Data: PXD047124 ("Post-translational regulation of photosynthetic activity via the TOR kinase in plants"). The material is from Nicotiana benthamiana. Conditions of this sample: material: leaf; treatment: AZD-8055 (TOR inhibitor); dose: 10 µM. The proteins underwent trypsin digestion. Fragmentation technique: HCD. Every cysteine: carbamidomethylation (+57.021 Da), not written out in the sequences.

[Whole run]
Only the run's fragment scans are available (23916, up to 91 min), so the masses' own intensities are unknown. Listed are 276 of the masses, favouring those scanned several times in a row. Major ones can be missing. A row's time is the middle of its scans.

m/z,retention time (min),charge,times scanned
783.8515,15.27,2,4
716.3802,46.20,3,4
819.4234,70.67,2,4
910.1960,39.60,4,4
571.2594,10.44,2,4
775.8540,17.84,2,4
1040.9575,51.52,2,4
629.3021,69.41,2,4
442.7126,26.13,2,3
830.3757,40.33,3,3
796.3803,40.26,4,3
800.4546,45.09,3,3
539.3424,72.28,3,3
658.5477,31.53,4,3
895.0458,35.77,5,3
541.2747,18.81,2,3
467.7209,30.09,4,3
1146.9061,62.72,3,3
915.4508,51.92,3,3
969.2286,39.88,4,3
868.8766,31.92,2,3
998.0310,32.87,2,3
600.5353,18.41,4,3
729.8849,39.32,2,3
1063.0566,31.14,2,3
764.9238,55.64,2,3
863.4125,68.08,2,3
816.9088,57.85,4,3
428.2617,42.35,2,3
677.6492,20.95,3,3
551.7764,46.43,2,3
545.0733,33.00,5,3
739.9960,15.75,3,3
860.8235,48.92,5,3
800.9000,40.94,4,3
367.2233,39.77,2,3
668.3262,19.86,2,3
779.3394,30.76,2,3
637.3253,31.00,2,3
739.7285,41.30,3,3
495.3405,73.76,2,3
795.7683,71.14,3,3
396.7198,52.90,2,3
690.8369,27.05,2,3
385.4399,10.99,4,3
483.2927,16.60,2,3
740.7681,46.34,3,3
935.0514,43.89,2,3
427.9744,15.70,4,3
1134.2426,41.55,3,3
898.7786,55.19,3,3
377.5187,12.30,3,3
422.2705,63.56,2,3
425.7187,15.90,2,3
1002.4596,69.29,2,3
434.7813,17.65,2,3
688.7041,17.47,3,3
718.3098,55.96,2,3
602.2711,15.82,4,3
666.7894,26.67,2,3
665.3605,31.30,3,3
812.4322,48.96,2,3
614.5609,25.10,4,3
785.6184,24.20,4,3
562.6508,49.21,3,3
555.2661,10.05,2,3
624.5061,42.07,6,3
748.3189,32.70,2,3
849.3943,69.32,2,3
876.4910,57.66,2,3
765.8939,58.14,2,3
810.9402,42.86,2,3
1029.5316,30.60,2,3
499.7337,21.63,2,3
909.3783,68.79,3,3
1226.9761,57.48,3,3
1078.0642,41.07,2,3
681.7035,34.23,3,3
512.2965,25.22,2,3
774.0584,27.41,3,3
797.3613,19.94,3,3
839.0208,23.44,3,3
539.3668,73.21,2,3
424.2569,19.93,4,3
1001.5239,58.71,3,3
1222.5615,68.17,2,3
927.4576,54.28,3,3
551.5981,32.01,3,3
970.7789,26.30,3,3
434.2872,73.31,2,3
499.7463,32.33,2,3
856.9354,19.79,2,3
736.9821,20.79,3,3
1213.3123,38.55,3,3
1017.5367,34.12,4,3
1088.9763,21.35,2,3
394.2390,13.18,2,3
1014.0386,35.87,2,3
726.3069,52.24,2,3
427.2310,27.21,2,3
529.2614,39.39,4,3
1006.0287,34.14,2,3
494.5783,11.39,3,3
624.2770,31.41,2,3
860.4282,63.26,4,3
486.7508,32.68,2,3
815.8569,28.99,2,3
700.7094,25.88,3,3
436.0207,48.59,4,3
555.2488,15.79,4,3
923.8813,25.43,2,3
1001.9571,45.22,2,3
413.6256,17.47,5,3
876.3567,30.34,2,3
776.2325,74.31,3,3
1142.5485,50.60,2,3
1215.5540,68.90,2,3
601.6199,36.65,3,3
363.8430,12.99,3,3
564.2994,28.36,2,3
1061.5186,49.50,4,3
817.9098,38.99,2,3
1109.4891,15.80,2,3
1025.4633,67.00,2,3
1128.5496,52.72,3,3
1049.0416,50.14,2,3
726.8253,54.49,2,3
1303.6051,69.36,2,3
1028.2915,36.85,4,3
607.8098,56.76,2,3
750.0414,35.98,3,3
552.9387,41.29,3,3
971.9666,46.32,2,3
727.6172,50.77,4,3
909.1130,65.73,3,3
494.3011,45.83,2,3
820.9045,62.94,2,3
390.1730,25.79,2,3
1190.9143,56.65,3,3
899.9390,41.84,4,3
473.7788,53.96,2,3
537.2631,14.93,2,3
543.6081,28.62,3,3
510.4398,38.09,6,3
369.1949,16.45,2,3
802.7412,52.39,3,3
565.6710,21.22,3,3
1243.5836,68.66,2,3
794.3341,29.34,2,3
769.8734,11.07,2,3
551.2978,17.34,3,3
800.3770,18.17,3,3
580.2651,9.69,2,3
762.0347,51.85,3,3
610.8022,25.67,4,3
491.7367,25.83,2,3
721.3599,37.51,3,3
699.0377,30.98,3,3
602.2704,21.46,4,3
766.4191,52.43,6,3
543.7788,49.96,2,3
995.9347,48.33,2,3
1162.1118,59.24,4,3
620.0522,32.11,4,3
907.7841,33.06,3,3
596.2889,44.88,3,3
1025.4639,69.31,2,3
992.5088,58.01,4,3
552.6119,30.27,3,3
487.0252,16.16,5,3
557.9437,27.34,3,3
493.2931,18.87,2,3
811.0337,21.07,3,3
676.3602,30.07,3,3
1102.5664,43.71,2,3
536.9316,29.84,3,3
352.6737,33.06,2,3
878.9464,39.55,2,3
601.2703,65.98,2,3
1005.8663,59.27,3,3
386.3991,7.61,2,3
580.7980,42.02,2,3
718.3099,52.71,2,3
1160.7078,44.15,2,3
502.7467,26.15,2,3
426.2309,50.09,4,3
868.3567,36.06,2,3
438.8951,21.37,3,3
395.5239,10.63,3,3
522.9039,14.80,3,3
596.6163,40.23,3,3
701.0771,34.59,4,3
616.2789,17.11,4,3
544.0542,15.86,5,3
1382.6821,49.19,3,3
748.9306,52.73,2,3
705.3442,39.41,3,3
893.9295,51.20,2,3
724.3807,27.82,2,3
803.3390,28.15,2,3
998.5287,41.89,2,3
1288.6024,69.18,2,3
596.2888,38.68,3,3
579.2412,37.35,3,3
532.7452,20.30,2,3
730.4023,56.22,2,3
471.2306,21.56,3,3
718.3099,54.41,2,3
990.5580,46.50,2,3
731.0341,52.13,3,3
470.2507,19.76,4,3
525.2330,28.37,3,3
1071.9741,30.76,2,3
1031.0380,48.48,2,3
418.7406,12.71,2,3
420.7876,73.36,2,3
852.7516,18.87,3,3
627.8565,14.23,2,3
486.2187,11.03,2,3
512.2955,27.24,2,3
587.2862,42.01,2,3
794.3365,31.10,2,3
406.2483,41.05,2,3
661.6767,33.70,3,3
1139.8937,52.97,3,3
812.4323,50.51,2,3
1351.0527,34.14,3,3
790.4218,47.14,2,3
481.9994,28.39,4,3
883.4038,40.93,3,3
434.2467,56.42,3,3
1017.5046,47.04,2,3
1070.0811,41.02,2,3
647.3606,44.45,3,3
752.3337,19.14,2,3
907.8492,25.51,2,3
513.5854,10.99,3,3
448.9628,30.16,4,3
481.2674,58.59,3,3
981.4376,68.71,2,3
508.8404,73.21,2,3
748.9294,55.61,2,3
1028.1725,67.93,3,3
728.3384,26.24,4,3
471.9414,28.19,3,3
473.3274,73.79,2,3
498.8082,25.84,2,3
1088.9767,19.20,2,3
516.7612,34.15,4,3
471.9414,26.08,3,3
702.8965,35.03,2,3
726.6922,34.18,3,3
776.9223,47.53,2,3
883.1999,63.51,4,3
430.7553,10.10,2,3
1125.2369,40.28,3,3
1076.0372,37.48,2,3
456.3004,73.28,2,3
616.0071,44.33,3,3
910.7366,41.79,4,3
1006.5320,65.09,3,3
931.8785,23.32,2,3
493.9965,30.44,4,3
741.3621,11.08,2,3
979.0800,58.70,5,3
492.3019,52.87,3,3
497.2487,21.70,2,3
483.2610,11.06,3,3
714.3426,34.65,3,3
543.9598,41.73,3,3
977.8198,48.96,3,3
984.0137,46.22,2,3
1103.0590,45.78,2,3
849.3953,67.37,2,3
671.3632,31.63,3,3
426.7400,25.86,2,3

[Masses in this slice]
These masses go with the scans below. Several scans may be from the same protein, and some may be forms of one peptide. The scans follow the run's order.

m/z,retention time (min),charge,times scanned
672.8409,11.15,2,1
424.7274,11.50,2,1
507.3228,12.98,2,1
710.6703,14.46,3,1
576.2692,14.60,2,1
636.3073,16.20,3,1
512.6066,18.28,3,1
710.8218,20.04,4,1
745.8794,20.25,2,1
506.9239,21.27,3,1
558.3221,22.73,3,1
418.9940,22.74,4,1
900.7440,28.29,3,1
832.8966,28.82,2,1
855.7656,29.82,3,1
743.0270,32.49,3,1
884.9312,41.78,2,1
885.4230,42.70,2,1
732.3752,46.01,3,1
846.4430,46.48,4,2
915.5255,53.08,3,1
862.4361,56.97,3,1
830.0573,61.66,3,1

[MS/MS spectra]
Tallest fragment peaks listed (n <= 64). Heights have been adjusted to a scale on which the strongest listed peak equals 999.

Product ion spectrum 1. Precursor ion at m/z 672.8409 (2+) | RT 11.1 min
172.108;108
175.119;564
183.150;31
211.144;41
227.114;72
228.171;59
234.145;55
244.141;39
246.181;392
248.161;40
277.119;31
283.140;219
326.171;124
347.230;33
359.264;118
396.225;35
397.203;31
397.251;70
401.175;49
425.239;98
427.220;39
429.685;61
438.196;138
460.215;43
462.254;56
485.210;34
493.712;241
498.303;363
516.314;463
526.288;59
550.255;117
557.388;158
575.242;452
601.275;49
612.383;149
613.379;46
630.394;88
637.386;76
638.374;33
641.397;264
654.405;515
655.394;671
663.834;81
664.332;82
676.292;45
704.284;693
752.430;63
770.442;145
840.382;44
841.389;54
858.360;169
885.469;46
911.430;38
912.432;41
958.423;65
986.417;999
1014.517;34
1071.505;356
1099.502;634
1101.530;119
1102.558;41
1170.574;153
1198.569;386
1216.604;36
What it could be:
1. SRSEDEPGQIVK (99%)
Peak assignments: {"227.114": "b2-17", "228.171": "y2-18", "244.141": "b2", "246.181": "y2", "283.140": "internal PGQ", "359.264": "y3", "396.225": "internal PGQI", "401.175": "b7(2+)", "429.685": "b8(2+)", "460.215": "b4", "493.712": "b9(2+)", "550.255": "b10(2+)", "575.242": "b5", "641.397": "y6", "663.834": "prec-18(2+)", "664.332": "prec-17(2+)", "676.292": "a6", "704.284": "b6", "752.430": "y7-18", "770.442": "y7", "858.360": "b8", "885.469": "y8", "958.423": "a9", "986.417": "b9", "1014.517": "y9", "1071.505": "a10", "1099.502": "b10", "1170.574": "a11", "1198.569": "b11"}

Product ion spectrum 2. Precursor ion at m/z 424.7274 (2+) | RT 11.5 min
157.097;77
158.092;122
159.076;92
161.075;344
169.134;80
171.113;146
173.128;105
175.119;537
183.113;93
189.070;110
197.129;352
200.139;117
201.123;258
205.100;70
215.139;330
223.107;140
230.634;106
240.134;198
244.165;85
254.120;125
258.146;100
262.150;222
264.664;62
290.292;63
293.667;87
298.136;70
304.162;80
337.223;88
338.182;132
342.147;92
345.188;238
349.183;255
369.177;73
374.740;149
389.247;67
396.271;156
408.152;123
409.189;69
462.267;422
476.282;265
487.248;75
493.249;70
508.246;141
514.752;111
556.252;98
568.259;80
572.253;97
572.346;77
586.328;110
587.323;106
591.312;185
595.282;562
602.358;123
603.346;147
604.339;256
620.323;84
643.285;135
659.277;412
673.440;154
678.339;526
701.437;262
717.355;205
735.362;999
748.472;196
What it could be:
1. LGSELSSR (99%)
Peak assignments: {"158.092": "y1-17", "171.113": "b2", "175.119": "y1", "240.134": "b3-18", "258.146": "b3", "262.150": "y2", "349.183": "y3", "369.177": "b4-18", "462.267": "y4", "591.312": "y5", "678.339": "y6", "717.355": "y7-18", "735.362": "y7"}

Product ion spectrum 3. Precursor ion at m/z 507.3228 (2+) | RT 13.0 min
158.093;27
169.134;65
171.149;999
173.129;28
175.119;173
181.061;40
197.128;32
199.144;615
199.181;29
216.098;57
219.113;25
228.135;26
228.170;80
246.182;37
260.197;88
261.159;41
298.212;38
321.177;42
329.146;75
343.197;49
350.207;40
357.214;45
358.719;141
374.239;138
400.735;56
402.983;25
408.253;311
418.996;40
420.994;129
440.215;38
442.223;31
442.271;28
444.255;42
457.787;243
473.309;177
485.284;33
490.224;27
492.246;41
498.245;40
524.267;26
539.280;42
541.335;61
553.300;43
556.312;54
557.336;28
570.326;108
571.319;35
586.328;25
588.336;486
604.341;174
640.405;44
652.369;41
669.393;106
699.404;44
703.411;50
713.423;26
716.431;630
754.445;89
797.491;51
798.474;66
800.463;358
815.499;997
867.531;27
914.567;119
What it could be:
1. VVVKDVNLK (99%)
Peak assignments: {"171.149": "a2", "199.144": "b2", "228.135": "internal NL", "228.170": "internal VK", "260.197": "y2", "298.212": "b3", "329.146": "internal DVN", "343.197": "internal VKD", "350.207": "y6-17(2+)", "357.214": "y3-17", "358.719": "y6(2+)", "374.239": "y3", "408.253": "y7(2+)", "457.787": "y8(2+)", "473.309": "y4", "541.335": "b5", "570.326": "y5-18", "588.336": "y5", "640.405": "b6", "699.404": "y6-17", "716.431": "y6", "754.445": "b7", "797.491": "y7-18", "798.474": "y7-17", "815.499": "y7", "867.531": "b8", "914.567": "y8"}

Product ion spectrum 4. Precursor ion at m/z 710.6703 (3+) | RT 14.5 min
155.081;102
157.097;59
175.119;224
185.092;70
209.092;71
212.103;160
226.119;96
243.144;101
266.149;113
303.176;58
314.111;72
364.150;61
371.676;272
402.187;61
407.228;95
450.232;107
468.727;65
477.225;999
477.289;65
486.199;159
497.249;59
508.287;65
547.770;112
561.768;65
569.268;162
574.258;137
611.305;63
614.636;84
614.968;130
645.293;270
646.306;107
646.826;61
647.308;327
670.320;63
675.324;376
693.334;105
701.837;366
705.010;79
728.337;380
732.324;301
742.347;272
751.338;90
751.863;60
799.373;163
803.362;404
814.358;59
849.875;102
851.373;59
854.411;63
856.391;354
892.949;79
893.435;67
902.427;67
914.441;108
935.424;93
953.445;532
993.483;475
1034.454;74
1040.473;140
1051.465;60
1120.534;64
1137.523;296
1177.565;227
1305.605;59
What it could be:
1. NKPMGAEPPAPSPGGPPSGNDR (99%)
Peak assignments: {"155.081": "internal PG", "157.097": "internal PS-28", "175.119": "y1", "185.092": "internal PS", "212.103": "internal PGG", "226.119": "b2-17", "243.144": "b2", "266.149": "internal PPA", "371.676": "y7(2+)", "450.232": "internal PPAPS", "477.225": "y10(2+)", "486.199": "internal PMGAE", "497.249": "b10(2+)", "569.268": "y12(2+)", "645.293": "y6", "693.334": "y15-17(2+)", "701.837": "y15(2+)", "728.337": "b7", "742.347": "y7", "799.373": "y8", "856.391": "y9", "935.424": "y10-18", "953.445": "y10", "993.483": "b10", "1040.473": "y11", "1137.523": "y12", "1177.565": "b12", "1305.605": "y14"}

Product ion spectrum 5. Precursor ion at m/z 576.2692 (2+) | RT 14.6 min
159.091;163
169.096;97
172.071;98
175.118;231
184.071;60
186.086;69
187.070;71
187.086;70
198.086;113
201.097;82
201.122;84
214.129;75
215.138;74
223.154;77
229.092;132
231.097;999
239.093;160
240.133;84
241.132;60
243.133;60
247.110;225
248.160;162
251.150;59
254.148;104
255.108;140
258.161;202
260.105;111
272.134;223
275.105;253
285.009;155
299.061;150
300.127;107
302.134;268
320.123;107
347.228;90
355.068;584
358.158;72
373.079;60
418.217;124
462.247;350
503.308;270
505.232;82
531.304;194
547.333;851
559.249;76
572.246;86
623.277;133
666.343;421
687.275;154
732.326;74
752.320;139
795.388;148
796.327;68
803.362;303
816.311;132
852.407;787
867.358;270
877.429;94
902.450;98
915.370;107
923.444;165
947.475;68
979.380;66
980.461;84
What it could be:
1. GGGGAGEGFDVTK (99%)
Peak assignments: {"172.071": "b3", "186.086": "internal GGA", "201.097": "a4", "229.092": "b4", "248.160": "y2", "272.134": "a5", "300.127": "b5", "320.123": "internal GFD", "347.228": "y3", "666.343": "y6", "795.388": "y7", "852.407": "y8", "923.444": "y9", "980.461": "y10"}

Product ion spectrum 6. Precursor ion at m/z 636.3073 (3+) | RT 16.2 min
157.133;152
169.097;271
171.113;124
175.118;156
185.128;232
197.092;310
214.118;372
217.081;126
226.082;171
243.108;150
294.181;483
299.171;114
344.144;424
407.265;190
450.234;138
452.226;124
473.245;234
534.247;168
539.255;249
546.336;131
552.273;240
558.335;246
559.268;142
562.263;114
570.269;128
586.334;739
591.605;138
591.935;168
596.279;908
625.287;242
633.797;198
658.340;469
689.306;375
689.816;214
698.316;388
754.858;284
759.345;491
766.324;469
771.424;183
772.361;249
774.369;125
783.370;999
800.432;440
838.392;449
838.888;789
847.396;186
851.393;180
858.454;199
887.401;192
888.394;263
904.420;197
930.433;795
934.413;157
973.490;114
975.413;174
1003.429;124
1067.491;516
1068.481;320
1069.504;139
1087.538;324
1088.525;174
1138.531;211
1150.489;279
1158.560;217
What it could be:
1. VNQGLEQAHGTGYGGSGFK (99%)
Peak assignments: {"171.113": "internal GL", "197.092": "b2-17", "214.118": "b2", "243.108": "internal NQ", "294.181": "y2", "299.171": "internal QGL", "534.247": "y11(2+)", "552.273": "y6", "559.268": "b11-18(2+)", "625.287": "y13-17(2+)", "633.797": "y13(2+)", "689.306": "y14-18(2+)", "698.316": "y14(2+)", "754.858": "y15(2+)", "772.361": "y8", "774.369": "y16-18(2+)", "783.370": "y16(2+)", "838.392": "y17-18(2+)", "838.888": "y17-17(2+)", "847.396": "y17(2+)", "904.420": "y18(2+)", "930.433": "y10", "1067.491": "y11", "1138.531": "y12"}

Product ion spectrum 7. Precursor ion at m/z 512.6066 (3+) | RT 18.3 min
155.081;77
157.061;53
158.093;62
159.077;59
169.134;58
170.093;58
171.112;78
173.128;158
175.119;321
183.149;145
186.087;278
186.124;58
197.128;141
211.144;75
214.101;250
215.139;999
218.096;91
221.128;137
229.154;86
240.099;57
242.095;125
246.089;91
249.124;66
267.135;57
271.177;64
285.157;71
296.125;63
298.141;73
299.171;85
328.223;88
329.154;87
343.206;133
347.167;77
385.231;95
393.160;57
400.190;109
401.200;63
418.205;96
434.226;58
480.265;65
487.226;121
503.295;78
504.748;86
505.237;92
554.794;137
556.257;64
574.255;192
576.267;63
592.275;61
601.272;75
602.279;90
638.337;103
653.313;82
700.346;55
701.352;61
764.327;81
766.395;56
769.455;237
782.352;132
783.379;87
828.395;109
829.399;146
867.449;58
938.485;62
What it could be:
1. ESPLGLATQSAHPAR selected as M+1 (99%)
Peak assignments: {"158.093": "y1-17", "175.119": "y1", "296.125": "b3-18", "343.206": "y3", "434.226": "y8(2+)", "480.265": "y4", "554.794": "y11(2+)", "638.337": "y6", "766.395": "y7", "867.449": "y8", "938.485": "y9"}

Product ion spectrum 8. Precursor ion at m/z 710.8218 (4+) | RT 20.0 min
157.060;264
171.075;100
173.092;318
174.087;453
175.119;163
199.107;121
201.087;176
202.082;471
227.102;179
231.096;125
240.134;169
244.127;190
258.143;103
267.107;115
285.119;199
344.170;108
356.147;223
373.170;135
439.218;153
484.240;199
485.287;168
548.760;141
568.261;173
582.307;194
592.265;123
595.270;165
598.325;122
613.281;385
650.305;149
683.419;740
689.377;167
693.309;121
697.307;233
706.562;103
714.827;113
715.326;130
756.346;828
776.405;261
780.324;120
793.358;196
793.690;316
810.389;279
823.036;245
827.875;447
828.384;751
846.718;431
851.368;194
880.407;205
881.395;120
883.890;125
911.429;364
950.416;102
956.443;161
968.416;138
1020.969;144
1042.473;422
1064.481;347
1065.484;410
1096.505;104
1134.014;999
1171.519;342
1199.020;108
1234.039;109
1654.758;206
What it could be:
1. ENPAAEAEDKEPENKEM(+15.99)TLEEYEK selected as M+1 (55%)
2. ENPAAEAEDKEP(+15.99)ENKEMTLEEYEK selected as M+1 (35%)
Positional isomers that this scan does not fully resolve.
Peak assignments for the leading candidate: {"258.143": "y2-18", "439.218": "y3", "568.261": "y4", "697.307": "y5", "715.326": "y11(2+)", "793.358": "y6-17", "810.389": "y6", "828.384": "y13(2+)", "883.890": "y14-18(2+)", "911.429": "y7"}

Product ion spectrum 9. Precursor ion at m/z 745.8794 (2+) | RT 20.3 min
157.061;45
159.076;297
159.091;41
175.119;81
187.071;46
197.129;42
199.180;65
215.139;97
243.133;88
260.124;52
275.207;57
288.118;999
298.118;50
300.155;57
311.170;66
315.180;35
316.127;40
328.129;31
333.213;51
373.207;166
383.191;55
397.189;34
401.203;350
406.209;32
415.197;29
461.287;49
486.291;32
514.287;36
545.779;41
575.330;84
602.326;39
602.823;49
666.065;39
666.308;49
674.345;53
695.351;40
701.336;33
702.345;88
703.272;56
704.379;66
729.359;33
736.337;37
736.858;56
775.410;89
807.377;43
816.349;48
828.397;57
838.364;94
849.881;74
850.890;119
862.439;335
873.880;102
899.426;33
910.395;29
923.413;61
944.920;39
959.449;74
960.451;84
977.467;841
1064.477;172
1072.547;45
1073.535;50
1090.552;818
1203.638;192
What it could be:
1. TGEIIDSAENWKK (99%)
Peak assignments: {"159.076": "b2", "159.091": "Imm-W", "187.071": "internal GE", "215.139": "internal EI-28", "243.133": "internal EI", "260.124": "a3", "275.207": "y2", "288.118": "b3", "300.155": "internal GEI", "315.180": "internal WK", "373.207": "a4", "383.191": "b4-18", "401.203": "b4", "461.287": "y3", "486.291": "a5", "514.287": "b5", "545.779": "y9(2+)", "575.330": "y4", "602.326": "y10(2+)", "602.823": "y10(2+) iso1", "695.351": "y12(2+)", "704.379": "y5", "775.410": "y6", "862.439": "y7", "959.449": "y8-18", "960.451": "y8-17", "977.467": "y8", "1072.547": "y9-18", "1073.535": "y9-17", "1090.552": "y9", "1203.638": "y10"}

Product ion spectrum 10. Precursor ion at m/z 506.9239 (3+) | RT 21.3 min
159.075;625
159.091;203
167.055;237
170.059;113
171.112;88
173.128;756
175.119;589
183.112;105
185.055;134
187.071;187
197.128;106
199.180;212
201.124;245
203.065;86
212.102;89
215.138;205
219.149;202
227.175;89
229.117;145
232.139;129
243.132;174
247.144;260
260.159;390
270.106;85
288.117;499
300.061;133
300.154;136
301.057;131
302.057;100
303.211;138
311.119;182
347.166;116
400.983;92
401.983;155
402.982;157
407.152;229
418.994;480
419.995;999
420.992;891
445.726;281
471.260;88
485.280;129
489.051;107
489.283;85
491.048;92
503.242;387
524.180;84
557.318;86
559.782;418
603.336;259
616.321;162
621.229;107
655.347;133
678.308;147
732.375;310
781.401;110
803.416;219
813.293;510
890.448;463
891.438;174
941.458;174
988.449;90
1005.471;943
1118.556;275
What it could be:
1. TGEIIDSAENWKR (99%)
Peak assignments: {"159.075": "b2", "159.091": "Imm-W", "175.119": "y1", "270.106": "b3-18", "288.117": "b3", "300.154": "internal GEI", "303.211": "y2", "445.726": "y7(2+)", "503.242": "y8(2+)", "559.782": "y9(2+)", "603.336": "y4", "616.321": "y10(2+)", "732.375": "y5", "803.416": "y6", "890.448": "y7", "988.449": "y8-17", "1005.471": "y8", "1118.556": "y9"}

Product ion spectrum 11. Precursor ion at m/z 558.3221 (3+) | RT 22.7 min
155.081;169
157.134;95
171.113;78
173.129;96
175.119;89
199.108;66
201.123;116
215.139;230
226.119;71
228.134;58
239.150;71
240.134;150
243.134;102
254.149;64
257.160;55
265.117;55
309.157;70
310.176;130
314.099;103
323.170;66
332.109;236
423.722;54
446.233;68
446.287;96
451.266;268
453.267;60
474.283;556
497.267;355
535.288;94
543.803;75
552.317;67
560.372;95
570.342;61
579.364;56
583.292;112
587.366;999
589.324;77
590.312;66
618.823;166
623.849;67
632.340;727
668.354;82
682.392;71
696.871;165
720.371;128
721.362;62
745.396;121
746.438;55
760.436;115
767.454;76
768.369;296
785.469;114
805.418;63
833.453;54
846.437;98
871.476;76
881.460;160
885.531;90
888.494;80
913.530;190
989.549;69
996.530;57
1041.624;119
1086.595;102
What it could be:
1. RFGLLPTQKPPQKY (99%)
Peak assignments: {"171.113": "internal GL", "199.108": "internal PT", "226.119": "internal PQ", "257.160": "internal QK", "310.176": "y2", "323.170": "internal PPQ", "446.287": "a4", "451.266": "internal QKPP", "474.283": "b4", "535.288": "y4", "543.803": "y9(2+)", "552.317": "prec-18(3+)", "570.342": "b5-17", "587.366": "b5", "632.340": "y5", "682.392": "b12(2+)", "746.438": "b13(2+)", "760.436": "y6", "767.454": "b7-18", "785.469": "b7", "871.476": "y7-17", "885.531": "a8", "888.494": "y7", "913.530": "b8", "989.549": "y8", "1041.624": "b9", "1086.595": "y9"}

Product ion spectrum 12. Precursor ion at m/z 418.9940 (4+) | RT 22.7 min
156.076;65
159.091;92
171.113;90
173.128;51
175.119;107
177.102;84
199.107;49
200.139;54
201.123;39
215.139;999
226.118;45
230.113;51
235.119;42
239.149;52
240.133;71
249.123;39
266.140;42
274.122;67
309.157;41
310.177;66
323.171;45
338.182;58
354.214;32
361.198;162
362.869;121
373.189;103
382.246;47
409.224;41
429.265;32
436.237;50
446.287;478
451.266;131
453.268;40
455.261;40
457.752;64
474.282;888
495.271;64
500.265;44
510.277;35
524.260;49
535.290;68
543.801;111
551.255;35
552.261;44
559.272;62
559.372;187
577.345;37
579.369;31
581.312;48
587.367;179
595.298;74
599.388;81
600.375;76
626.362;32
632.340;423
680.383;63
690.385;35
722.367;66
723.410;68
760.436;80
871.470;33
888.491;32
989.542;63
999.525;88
Same neutral mass as scan 11, in a different charge state and at about the same time. The peaks in common include scan 11's b5, y2, y4, y5, y6, y7, y8 and y9(2+).
What it could be:
1. RFGLLPTQKPPQKY (99%)
Peak assignments: {"310.177": "y2", "323.171": "internal PPQ", "354.214": "internal QKP", "361.198": "b3", "362.869": "y9(3+)", "436.237": "y7-17(2+)", "446.287": "a4", "451.266": "internal QKPP", "455.261": "internal PTQK", "474.282": "b4", "495.271": "y8(2+)", "535.290": "y4", "543.801": "y9(2+)", "559.372": "a5", "587.367": "b5", "632.340": "y5", "760.436": "y6", "871.470": "y7-17", "888.491": "y7", "989.542": "y8"}

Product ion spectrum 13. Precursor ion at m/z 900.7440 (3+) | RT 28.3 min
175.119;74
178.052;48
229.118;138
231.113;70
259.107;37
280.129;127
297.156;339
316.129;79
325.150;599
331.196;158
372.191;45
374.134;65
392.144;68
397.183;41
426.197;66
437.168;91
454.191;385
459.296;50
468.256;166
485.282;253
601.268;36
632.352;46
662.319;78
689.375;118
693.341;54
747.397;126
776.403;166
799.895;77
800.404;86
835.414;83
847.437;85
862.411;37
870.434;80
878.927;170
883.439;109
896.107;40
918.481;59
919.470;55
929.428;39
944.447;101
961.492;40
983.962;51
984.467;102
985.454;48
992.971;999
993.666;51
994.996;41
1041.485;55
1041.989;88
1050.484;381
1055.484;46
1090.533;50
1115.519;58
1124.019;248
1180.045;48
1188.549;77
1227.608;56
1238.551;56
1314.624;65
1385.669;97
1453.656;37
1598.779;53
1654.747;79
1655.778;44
What it could be:
1. (-17.03)-QNVEFDPMSANVASHEVDSSNKPSK (99%)
Peak assignments: {"229.118": "internal VE", "297.156": "a3", "325.150": "b3", "331.196": "y3", "374.134": "internal EFD-18", "392.144": "internal EFD", "426.197": "a4", "437.168": "b4-17", "454.191": "b4", "459.296": "y4", "601.268": "b5", "693.341": "y13(2+)", "747.397": "y7", "799.895": "y15(2+)", "835.414": "y16(2+)", "862.411": "y8", "878.927": "y17(2+)", "944.447": "y18(2+)", "961.492": "y9", "983.962": "y19-18(2+)", "984.467": "y19-17(2+)", "992.971": "y19(2+)", "1041.485": "y20-18(2+)", "1041.989": "y20-17(2+)", "1050.484": "y20(2+)", "1090.533": "y10", "1115.519": "y21-17(2+)", "1124.019": "y21(2+)", "1180.045": "y22-17(2+)", "1188.549": "y22(2+)", "1227.608": "y11", "1314.624": "y12", "1385.669": "y13", "1598.779": "y15"}

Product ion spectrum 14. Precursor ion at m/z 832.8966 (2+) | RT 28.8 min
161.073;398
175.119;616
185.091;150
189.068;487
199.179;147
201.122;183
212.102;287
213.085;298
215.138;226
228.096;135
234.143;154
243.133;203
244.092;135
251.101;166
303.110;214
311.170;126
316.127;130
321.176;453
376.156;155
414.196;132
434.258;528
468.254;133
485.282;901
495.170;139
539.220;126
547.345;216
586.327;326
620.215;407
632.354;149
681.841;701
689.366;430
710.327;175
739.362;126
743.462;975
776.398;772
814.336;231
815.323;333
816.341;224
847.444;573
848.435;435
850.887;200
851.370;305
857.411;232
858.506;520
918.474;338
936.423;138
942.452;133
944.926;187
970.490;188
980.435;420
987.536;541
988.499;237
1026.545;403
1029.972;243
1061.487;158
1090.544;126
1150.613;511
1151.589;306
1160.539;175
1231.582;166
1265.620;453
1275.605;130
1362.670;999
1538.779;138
What it could be:
1. GMNPDYEDPVILSSK (99%)
Peak assignments: {"161.073": "a2", "189.068": "b2", "234.143": "y2", "303.110": "b3", "321.176": "y3", "434.258": "y4", "547.345": "y5", "620.215": "internal PDYED", "681.841": "y12(2+)", "743.462": "y7", "987.536": "y9", "1265.620": "y11", "1362.670": "y12"}

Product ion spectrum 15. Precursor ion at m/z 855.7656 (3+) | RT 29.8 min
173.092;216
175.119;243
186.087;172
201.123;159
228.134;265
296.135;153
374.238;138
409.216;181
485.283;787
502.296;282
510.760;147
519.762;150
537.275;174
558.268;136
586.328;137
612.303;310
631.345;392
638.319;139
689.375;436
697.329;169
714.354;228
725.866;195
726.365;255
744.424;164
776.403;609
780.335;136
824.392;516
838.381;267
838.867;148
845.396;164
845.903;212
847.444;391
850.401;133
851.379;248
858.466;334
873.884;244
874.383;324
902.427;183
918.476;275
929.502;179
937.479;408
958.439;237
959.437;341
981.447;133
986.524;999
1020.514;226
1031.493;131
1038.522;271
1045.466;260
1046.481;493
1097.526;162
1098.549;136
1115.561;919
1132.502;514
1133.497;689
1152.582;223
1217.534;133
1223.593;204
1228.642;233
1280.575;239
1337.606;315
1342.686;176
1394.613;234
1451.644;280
What it could be:
1. SAHLQTADLTNANLEGANLEGANLK (99%)
Peak assignments: {"173.092": "internal TA", "186.087": "internal NA", "228.134": "internal NL", "296.135": "b3", "374.238": "y3", "409.216": "b4", "502.296": "y5", "510.760": "b10-18(2+)", "519.762": "b10(2+)", "537.275": "b5", "612.303": "b12(2+)", "631.345": "y6", "638.319": "b6", "725.866": "b14(2+)", "726.365": "b14(2+) iso1", "744.424": "y7", "824.392": "b8", "845.903": "b17-17(2+)", "858.466": "y8", "902.427": "b18-18(2+)", "929.502": "y9", "937.479": "b9", "986.524": "y10", "1020.514": "b10-18", "1038.522": "b10", "1098.549": "y11-17", "1115.561": "y11", "1152.582": "b11", "1223.593": "b12", "1228.642": "y12", "1342.686": "y13"}
Further peaks fit a co-eluting peptide: GSLGGGFSSGGFSGGSFSR [z=2] - y1 175.119, y7 697.329, y10 958.439, y11 1045.466, y12 1132.502

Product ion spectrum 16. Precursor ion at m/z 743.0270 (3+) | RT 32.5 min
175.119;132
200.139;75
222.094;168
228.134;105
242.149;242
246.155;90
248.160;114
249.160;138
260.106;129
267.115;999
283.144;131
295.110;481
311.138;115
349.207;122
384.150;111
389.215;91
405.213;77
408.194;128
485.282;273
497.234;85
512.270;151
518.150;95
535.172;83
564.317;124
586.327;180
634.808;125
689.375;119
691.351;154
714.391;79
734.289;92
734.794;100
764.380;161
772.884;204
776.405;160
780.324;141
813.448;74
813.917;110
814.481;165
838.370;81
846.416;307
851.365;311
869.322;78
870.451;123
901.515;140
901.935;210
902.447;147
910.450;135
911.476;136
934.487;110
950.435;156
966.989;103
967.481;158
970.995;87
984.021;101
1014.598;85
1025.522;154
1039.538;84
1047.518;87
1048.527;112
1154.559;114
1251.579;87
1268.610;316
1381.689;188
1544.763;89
What it could be:
1. MYLQFYINENGDKVYTTK (99%)
Peak assignments: {"200.139": "internal IN-28", "228.134": "internal IN", "242.149": "internal LQ", "248.160": "y2", "267.115": "a2", "283.144": "internal FY-28", "295.110": "b2", "311.138": "internal FY", "349.207": "y3", "389.215": "internal LQF", "405.213": "internal YLQ", "408.194": "b3", "512.270": "y4", "634.808": "y11(2+)", "691.351": "y12(2+)", "764.380": "y13-17(2+)", "772.884": "y13(2+)", "846.416": "y14(2+)", "901.935": "y15-17(2+)", "910.450": "y15(2+)", "911.476": "y8", "966.989": "y16(2+)", "1025.522": "y9", "1048.527": "y17(2+)", "1154.559": "y10", "1251.579": "y11-17", "1268.610": "y11", "1381.689": "y12", "1544.763": "y13"}

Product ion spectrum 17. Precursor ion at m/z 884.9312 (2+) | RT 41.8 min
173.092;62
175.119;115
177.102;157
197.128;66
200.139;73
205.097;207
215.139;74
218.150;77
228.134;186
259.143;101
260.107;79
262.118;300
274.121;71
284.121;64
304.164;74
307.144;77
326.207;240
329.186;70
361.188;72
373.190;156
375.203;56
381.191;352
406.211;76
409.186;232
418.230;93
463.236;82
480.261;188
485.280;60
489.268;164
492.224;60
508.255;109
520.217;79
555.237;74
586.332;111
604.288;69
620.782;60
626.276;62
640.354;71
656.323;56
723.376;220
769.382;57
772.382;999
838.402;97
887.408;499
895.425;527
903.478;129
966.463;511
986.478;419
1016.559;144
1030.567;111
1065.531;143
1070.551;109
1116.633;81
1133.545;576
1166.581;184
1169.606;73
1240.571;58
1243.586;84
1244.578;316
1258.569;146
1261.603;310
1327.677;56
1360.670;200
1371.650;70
What it could be:
1. GFGFVQFVDPADAAEAK (99%)
Peak assignments: {"177.102": "a2", "200.139": "y2-18", "205.097": "b2", "218.150": "y2", "228.134": "internal VQ", "262.118": "b3", "304.164": "internal GFV", "375.203": "internal FVQ", "381.191": "a4", "409.186": "b4", "418.230": "y4", "480.261": "a5", "489.268": "y5", "508.255": "b5", "555.237": "internal PADAAE", "604.288": "y6", "772.382": "y8", "887.408": "y9", "986.478": "y10", "1133.545": "y11", "1243.586": "y12-18", "1244.578": "y12-17", "1261.603": "y12", "1360.670": "y13"}

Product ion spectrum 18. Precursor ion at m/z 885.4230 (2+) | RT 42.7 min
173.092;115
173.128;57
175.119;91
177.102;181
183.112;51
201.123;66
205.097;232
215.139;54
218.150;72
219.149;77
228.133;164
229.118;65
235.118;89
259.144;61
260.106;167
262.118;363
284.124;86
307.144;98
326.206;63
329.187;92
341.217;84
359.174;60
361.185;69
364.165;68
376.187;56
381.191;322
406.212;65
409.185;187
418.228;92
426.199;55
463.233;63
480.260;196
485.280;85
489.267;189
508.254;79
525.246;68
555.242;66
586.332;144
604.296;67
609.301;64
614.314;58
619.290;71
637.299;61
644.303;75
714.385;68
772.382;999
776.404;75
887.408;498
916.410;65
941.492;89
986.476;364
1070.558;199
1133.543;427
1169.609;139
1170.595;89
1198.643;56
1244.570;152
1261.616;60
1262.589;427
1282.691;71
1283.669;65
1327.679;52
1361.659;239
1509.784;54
Relative to scan 17, this peptide measures about 0.98 Da heavier. Shared peaks include that scan's y2, y4, y5, y6, y8, y9, y10 and y11. Shifted by that mass: that scan's y12 to 1262.589, y13 to 1361.659.
What it could be:
1. GFGFVQ(+0.98)FVDPADAAEAK (99%)
Peak assignments: {"177.102": "a2", "201.123": "y2-17", "205.097": "b2", "218.150": "y2", "229.118": "internal VQ(+0.98)", "262.118": "b3", "284.124": "internal DPA", "376.187": "internal FVQ(+0.98)", "381.191": "a4", "409.185": "b4", "418.228": "y4", "426.199": "internal PADAA", "480.260": "a5", "489.267": "y5", "508.254": "b5", "555.242": "internal PADAAE", "604.296": "y6", "609.301": "a6", "619.290": "b6-18", "637.299": "b6", "772.382": "y8", "887.408": "y9", "986.476": "y10", "1133.543": "y11", "1244.570": "y12-18", "1262.589": "y12", "1361.659": "y13"}

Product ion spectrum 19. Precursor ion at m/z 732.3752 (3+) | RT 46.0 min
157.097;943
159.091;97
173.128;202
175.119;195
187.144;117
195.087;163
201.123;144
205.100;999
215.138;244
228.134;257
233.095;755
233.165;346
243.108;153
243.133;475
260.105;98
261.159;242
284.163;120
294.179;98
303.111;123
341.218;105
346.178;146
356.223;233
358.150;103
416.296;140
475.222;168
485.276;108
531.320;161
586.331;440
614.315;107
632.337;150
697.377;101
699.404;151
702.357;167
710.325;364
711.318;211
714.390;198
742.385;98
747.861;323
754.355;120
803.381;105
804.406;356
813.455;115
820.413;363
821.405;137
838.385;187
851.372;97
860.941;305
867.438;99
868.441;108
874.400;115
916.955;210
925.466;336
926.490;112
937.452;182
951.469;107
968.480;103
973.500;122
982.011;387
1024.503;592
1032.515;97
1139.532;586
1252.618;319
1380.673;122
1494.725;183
What it could be:
1. TMLELLNQLDGFSSDDRIK (99%)
Peak assignments: {"205.100": "a2", "215.138": "internal LE-28", "228.134": "internal LN", "233.095": "b2", "243.108": "internal NQ", "243.133": "internal LE", "341.218": "internal LLN", "346.178": "b3", "416.296": "y3", "475.222": "b4", "531.320": "y4", "747.861": "y13(2+)", "803.381": "y7-17", "804.406": "y14(2+)", "820.413": "y7", "860.941": "y15(2+)", "916.955": "y16-17(2+)", "925.466": "y16(2+)", "973.500": "y17-17(2+)", "982.011": "y17(2+)", "1024.503": "y9", "1139.532": "y10", "1252.618": "y11", "1380.673": "y12", "1494.725": "y13"}

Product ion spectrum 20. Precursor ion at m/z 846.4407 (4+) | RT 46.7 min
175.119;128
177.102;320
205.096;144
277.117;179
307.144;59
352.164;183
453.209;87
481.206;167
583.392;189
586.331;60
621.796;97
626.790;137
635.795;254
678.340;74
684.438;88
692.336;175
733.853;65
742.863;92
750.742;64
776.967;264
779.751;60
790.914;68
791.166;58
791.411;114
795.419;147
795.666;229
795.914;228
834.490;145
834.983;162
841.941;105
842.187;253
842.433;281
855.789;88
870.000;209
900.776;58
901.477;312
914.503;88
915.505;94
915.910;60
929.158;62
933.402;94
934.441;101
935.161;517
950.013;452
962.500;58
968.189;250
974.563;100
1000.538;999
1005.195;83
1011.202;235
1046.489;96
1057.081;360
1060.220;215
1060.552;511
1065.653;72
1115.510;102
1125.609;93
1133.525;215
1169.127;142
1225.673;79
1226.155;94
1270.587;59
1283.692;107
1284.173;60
What it could be:
1. GFFEVTHDISHLTCADFLRAPGVQTPVIVR (75%)
Peak assignments: {"175.119": "y1", "177.102": "a2", "205.096": "b2", "277.117": "internal FE", "352.164": "b3", "453.209": "a4", "481.206": "b4", "583.392": "y5", "626.790": "b11-18(2+)", "635.795": "b11(2+)", "684.438": "y6", "692.336": "b12(2+)", "733.853": "b13-18(2+)", "742.863": "b13(2+)", "750.742": "y20(3+)", "776.967": "y14(2+)", "779.751": "y21(3+)", "795.419": "y28(4+)", "795.666": "y28(4+) iso1", "795.914": "y28(4+) iso2", "834.490": "y15(2+)", "841.941": "prec-18(4+)", "842.187": "prec-17(4+)", "842.433": "prec-17(4+) iso1", "855.789": "y23(3+)", "870.000": "y16(2+)", "901.477": "y24(3+)", "915.910": "b16(2+)", "933.402": "b8", "935.161": "y25(3+)", "950.013": "y17(2+)", "968.189": "y26(3+)", "1000.538": "y18(2+)", "1011.202": "y27(3+)", "1046.489": "b9", "1057.081": "y19(2+)", "1060.220": "y28(3+)", "1060.552": "y28(3+) iso1", "1115.510": "b10-18", "1125.609": "y20(2+)", "1133.525": "b10", "1169.127": "y21(2+)", "1225.673": "y22(2+)", "1270.587": "b11"}

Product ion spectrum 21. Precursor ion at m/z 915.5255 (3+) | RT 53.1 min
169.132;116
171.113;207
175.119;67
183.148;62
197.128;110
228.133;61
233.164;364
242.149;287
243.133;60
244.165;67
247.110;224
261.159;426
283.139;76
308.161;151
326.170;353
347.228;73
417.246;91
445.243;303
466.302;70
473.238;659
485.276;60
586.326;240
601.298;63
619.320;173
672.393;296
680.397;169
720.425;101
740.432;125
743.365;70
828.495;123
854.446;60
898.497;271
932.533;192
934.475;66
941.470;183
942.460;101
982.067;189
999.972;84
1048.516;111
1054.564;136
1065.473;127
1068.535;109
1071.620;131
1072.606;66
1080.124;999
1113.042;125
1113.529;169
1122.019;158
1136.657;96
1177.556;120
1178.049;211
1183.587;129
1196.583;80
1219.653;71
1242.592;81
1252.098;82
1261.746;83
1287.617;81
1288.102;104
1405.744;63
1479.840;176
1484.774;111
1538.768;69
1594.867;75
What it could be:
1. (-17.03)-QTIFLPVVGLVDPDKLKPGDLVGVNK (90%)
Peak assignments: {"169.132": "internal PV-28", "171.113": "internal GL", "197.128": "internal PV", "261.159": "y2", "308.161": "b3-18", "326.170": "b3", "417.246": "y4", "445.243": "a4", "466.302": "internal PVVGL", "473.238": "b4", "586.326": "b5", "740.432": "y14(2+)", "898.497": "y9", "932.533": "y18(2+)", "982.067": "y19(2+)", "1071.620": "y21-17(2+)", "1080.124": "y21(2+)", "1136.657": "y22(2+)", "1479.840": "y14", "1594.867": "y15"}
Further peaks fit a co-eluting peptide: LFIQIMDTEDVDKFDFDPLDVTK [z=3] - y3 347.228, y6 672.393, y10 1196.583, y13 1538.768

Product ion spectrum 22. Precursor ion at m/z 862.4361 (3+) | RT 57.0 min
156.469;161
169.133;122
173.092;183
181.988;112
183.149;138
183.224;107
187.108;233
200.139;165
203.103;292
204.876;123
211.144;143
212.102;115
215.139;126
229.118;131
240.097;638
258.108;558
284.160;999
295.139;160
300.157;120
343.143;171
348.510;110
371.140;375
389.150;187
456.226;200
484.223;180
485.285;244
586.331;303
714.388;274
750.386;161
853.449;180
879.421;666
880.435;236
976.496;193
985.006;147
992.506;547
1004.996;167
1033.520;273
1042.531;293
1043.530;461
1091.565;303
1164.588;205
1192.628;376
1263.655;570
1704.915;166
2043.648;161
What it could be:
1. EQMIDTYLNTLATVLGSMEEAKK (90%)
Peak assignments: {"173.092": "internal AT", "200.139": "internal AK", "215.139": "internal TL", "229.118": "internal ID", "240.097": "b2-18", "258.108": "b2", "371.140": "b3-18", "389.150": "b3", "484.223": "b4-18", "879.421": "y8", "976.496": "y18-17(2+)", "985.006": "y18(2+)", "992.506": "y9", "1033.520": "y19-18(2+)", "1042.531": "y19(2+)", "1091.565": "y10", "1164.588": "y21(2+)", "1192.628": "y11", "1263.655": "y12", "1704.915": "y16"}

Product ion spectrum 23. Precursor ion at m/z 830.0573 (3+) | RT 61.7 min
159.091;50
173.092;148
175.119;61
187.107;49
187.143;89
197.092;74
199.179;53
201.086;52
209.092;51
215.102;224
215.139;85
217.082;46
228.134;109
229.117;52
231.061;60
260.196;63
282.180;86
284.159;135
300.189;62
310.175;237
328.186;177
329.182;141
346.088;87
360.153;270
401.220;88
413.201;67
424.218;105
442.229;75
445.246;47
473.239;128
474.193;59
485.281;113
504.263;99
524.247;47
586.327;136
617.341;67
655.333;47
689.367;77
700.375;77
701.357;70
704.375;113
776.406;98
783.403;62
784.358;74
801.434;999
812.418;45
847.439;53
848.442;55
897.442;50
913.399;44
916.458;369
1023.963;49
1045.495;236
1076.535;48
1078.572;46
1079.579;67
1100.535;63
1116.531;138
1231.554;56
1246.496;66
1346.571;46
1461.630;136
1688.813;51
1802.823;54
What it could be:
1. (+42.01)-ATLNPFDLLDDDAEDPSLDELK (99%)
Peak assignments: {"173.092": "internal AE-28", "187.107": "a2", "187.143": "internal TL-28", "197.092": "b2-18", "201.086": "internal AE", "215.102": "b2", "215.139": "internal TL", "228.134": "internal LN", "229.117": "internal DL", "231.061": "internal DD", "260.196": "y2", "300.189": "a3", "310.175": "b3-18", "328.186": "b3", "329.182": "internal TLN", "346.088": "internal DDD", "360.153": "internal PFD", "401.220": "y7(2+)", "413.201": "internal DPSL", "424.218": "b4-18", "442.229": "b4", "473.239": "internal PFDL", "474.193": "internal NPFD", "504.263": "y4", "617.341": "y5", "704.375": "y6", "784.358": "b7-17", "801.434": "y7", "897.442": "b8-17", "916.458": "y8", "1023.963": "y18(2+)", "1045.495": "y9", "1116.531": "y10", "1231.554": "y11", "1346.571": "y12", "1461.630": "y13", "1802.823": "y16"}

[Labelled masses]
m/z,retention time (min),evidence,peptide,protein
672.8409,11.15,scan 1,SRSEDEPGQIVK,RPL24
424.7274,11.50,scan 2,LGSELSSR,Uncharacterized protein LOC104222840 isoform X1 (A0A1U7W5I1)
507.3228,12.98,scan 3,VVVKDVNLK,RPL24
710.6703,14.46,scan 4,NKPMGAEPPAPSPGGPPSGNDR,RNA helicase (A0A1U7W4Y3)
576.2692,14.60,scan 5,GGGGAGEGFDVTK,Developmentally-regulated G-protein 3 (A0A1U7WHY6)
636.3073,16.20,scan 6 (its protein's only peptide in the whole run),VNQGLEQAHGTGYGGSGFK,RNA helicase (A0A1U7XYS9) (rests on one peptide)
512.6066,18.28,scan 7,ESPLGLATQSAHPAR selected as M+1,Nucleolar protein 10 (A0A1U7WYR6)
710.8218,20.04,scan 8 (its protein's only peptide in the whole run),ENPAAEAEDKEPENKEM(+15.99)TLEEYEK selected as M+1 (site uncertain),Plasminogen activator inhibitor 1 RNA-binding protein-like (A0A1U7WC67) (rests on one peptide)
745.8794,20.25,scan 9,TGEIIDSAENWKK,RPL24
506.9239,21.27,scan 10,TGEIIDSAENWKR,a variant or close relative of RPL24
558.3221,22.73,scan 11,RFGLLPTQKPPQKY,Nucleolar protein 10 (A0A1U7WYR6)
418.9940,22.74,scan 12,RFGLLPTQKPPQKY,Nucleolar protein 10 (A0A1U7WYR6)
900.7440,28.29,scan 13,(-17.03)-QNVEFDPMSANVASHEVDSSNKPSK,Uncharacterized protein LOC104222840 isoform X1 (A0A1U7W5I1)
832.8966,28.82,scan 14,GMNPDYEDPVILSSK,Developmentally-regulated G-protein 3 (A0A1U7WHY6)
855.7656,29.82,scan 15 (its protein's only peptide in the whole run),SAHLQTADLTNANLEGANLEGANLK,FH protein interacting protein FIP2 (A0A1U7YCN0) (rests on one peptide)
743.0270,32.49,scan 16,MYLQFYINENGDKVYTTK,Nucleolar protein 10 (A0A1U7WYR6)
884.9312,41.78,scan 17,GFGFVQFVDPADAAEAK,Serine/arginine-rich SC35-like splicing factor SCL33 (A0A1U7WII2)
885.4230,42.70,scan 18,GFGFVQ(+0.98)FVDPADAAEAK,Serine/arginine-rich SC35-like splicing factor SCL33 (A0A1U7WII2)
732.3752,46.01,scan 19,TMLELLNQLDGFSSDDRIK,26S protease regulatory subunit 6A homolog (A0A1U7WMP0)
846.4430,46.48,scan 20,GFFEVTHDISHLTCADFLRAPGVQTPVIVR (uncertain),-
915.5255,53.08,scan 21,(-17.03)-QTIFLPVVGLVDPDKLKPGDLVGVNK,26S protease regulatory subunit 6A homolog (A0A1U7WMP0)
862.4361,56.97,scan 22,EQMIDTYLNTLATVLGSMEEAKK,"DAG protein, chloroplastic (A0A1U7W7F2)"
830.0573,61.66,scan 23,(+42.01)-ATLNPFDLLDDDAEDPSLDELK,RGG repeats nuclear RNA binding protein A isoform 1 (A0ABD8EX81)

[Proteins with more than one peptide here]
- Scans 1, 3, 9 and 10: 4 peptides of Large ribosomal subunit protein uL24c (RPL24, Q02764, Nicotiana tabacum) or of its close relatives.
- Scans 2 and 13: 2 peptides of Uncharacterized protein LOC104222840 isoform X1 (LOC104222840, A0A1U7W5I1, Nicotiana sylvestris). These scans cover residues 486-493 and 1597-1621 of its 2462 residues.
- Scans 5 and 14: 2 peptides of Developmentally-regulated G-protein 3 (LOC104224000, A0A1U7WHY6, Nicotiana sylvestris). These scans cover residues 49-61 and 300-314 of its 368 residues.
- Scans 7, 11, 12 and 16: 3 peptides of Nucleolar protein 10 (LOC104228595, A0A1U7WYR6, Nicotiana sylvestris). These scans cover residues 1-18, 20-34 and 51-64 of its 64 residues.
- Scans 19 and 21: 2 peptides of 26S protease regulatory subunit 6A homolog (LOC104230175, A0A1U7WMP0, Nicotiana sylvestris). These scans cover residues 114-139 and 293-311 of its 423 residues.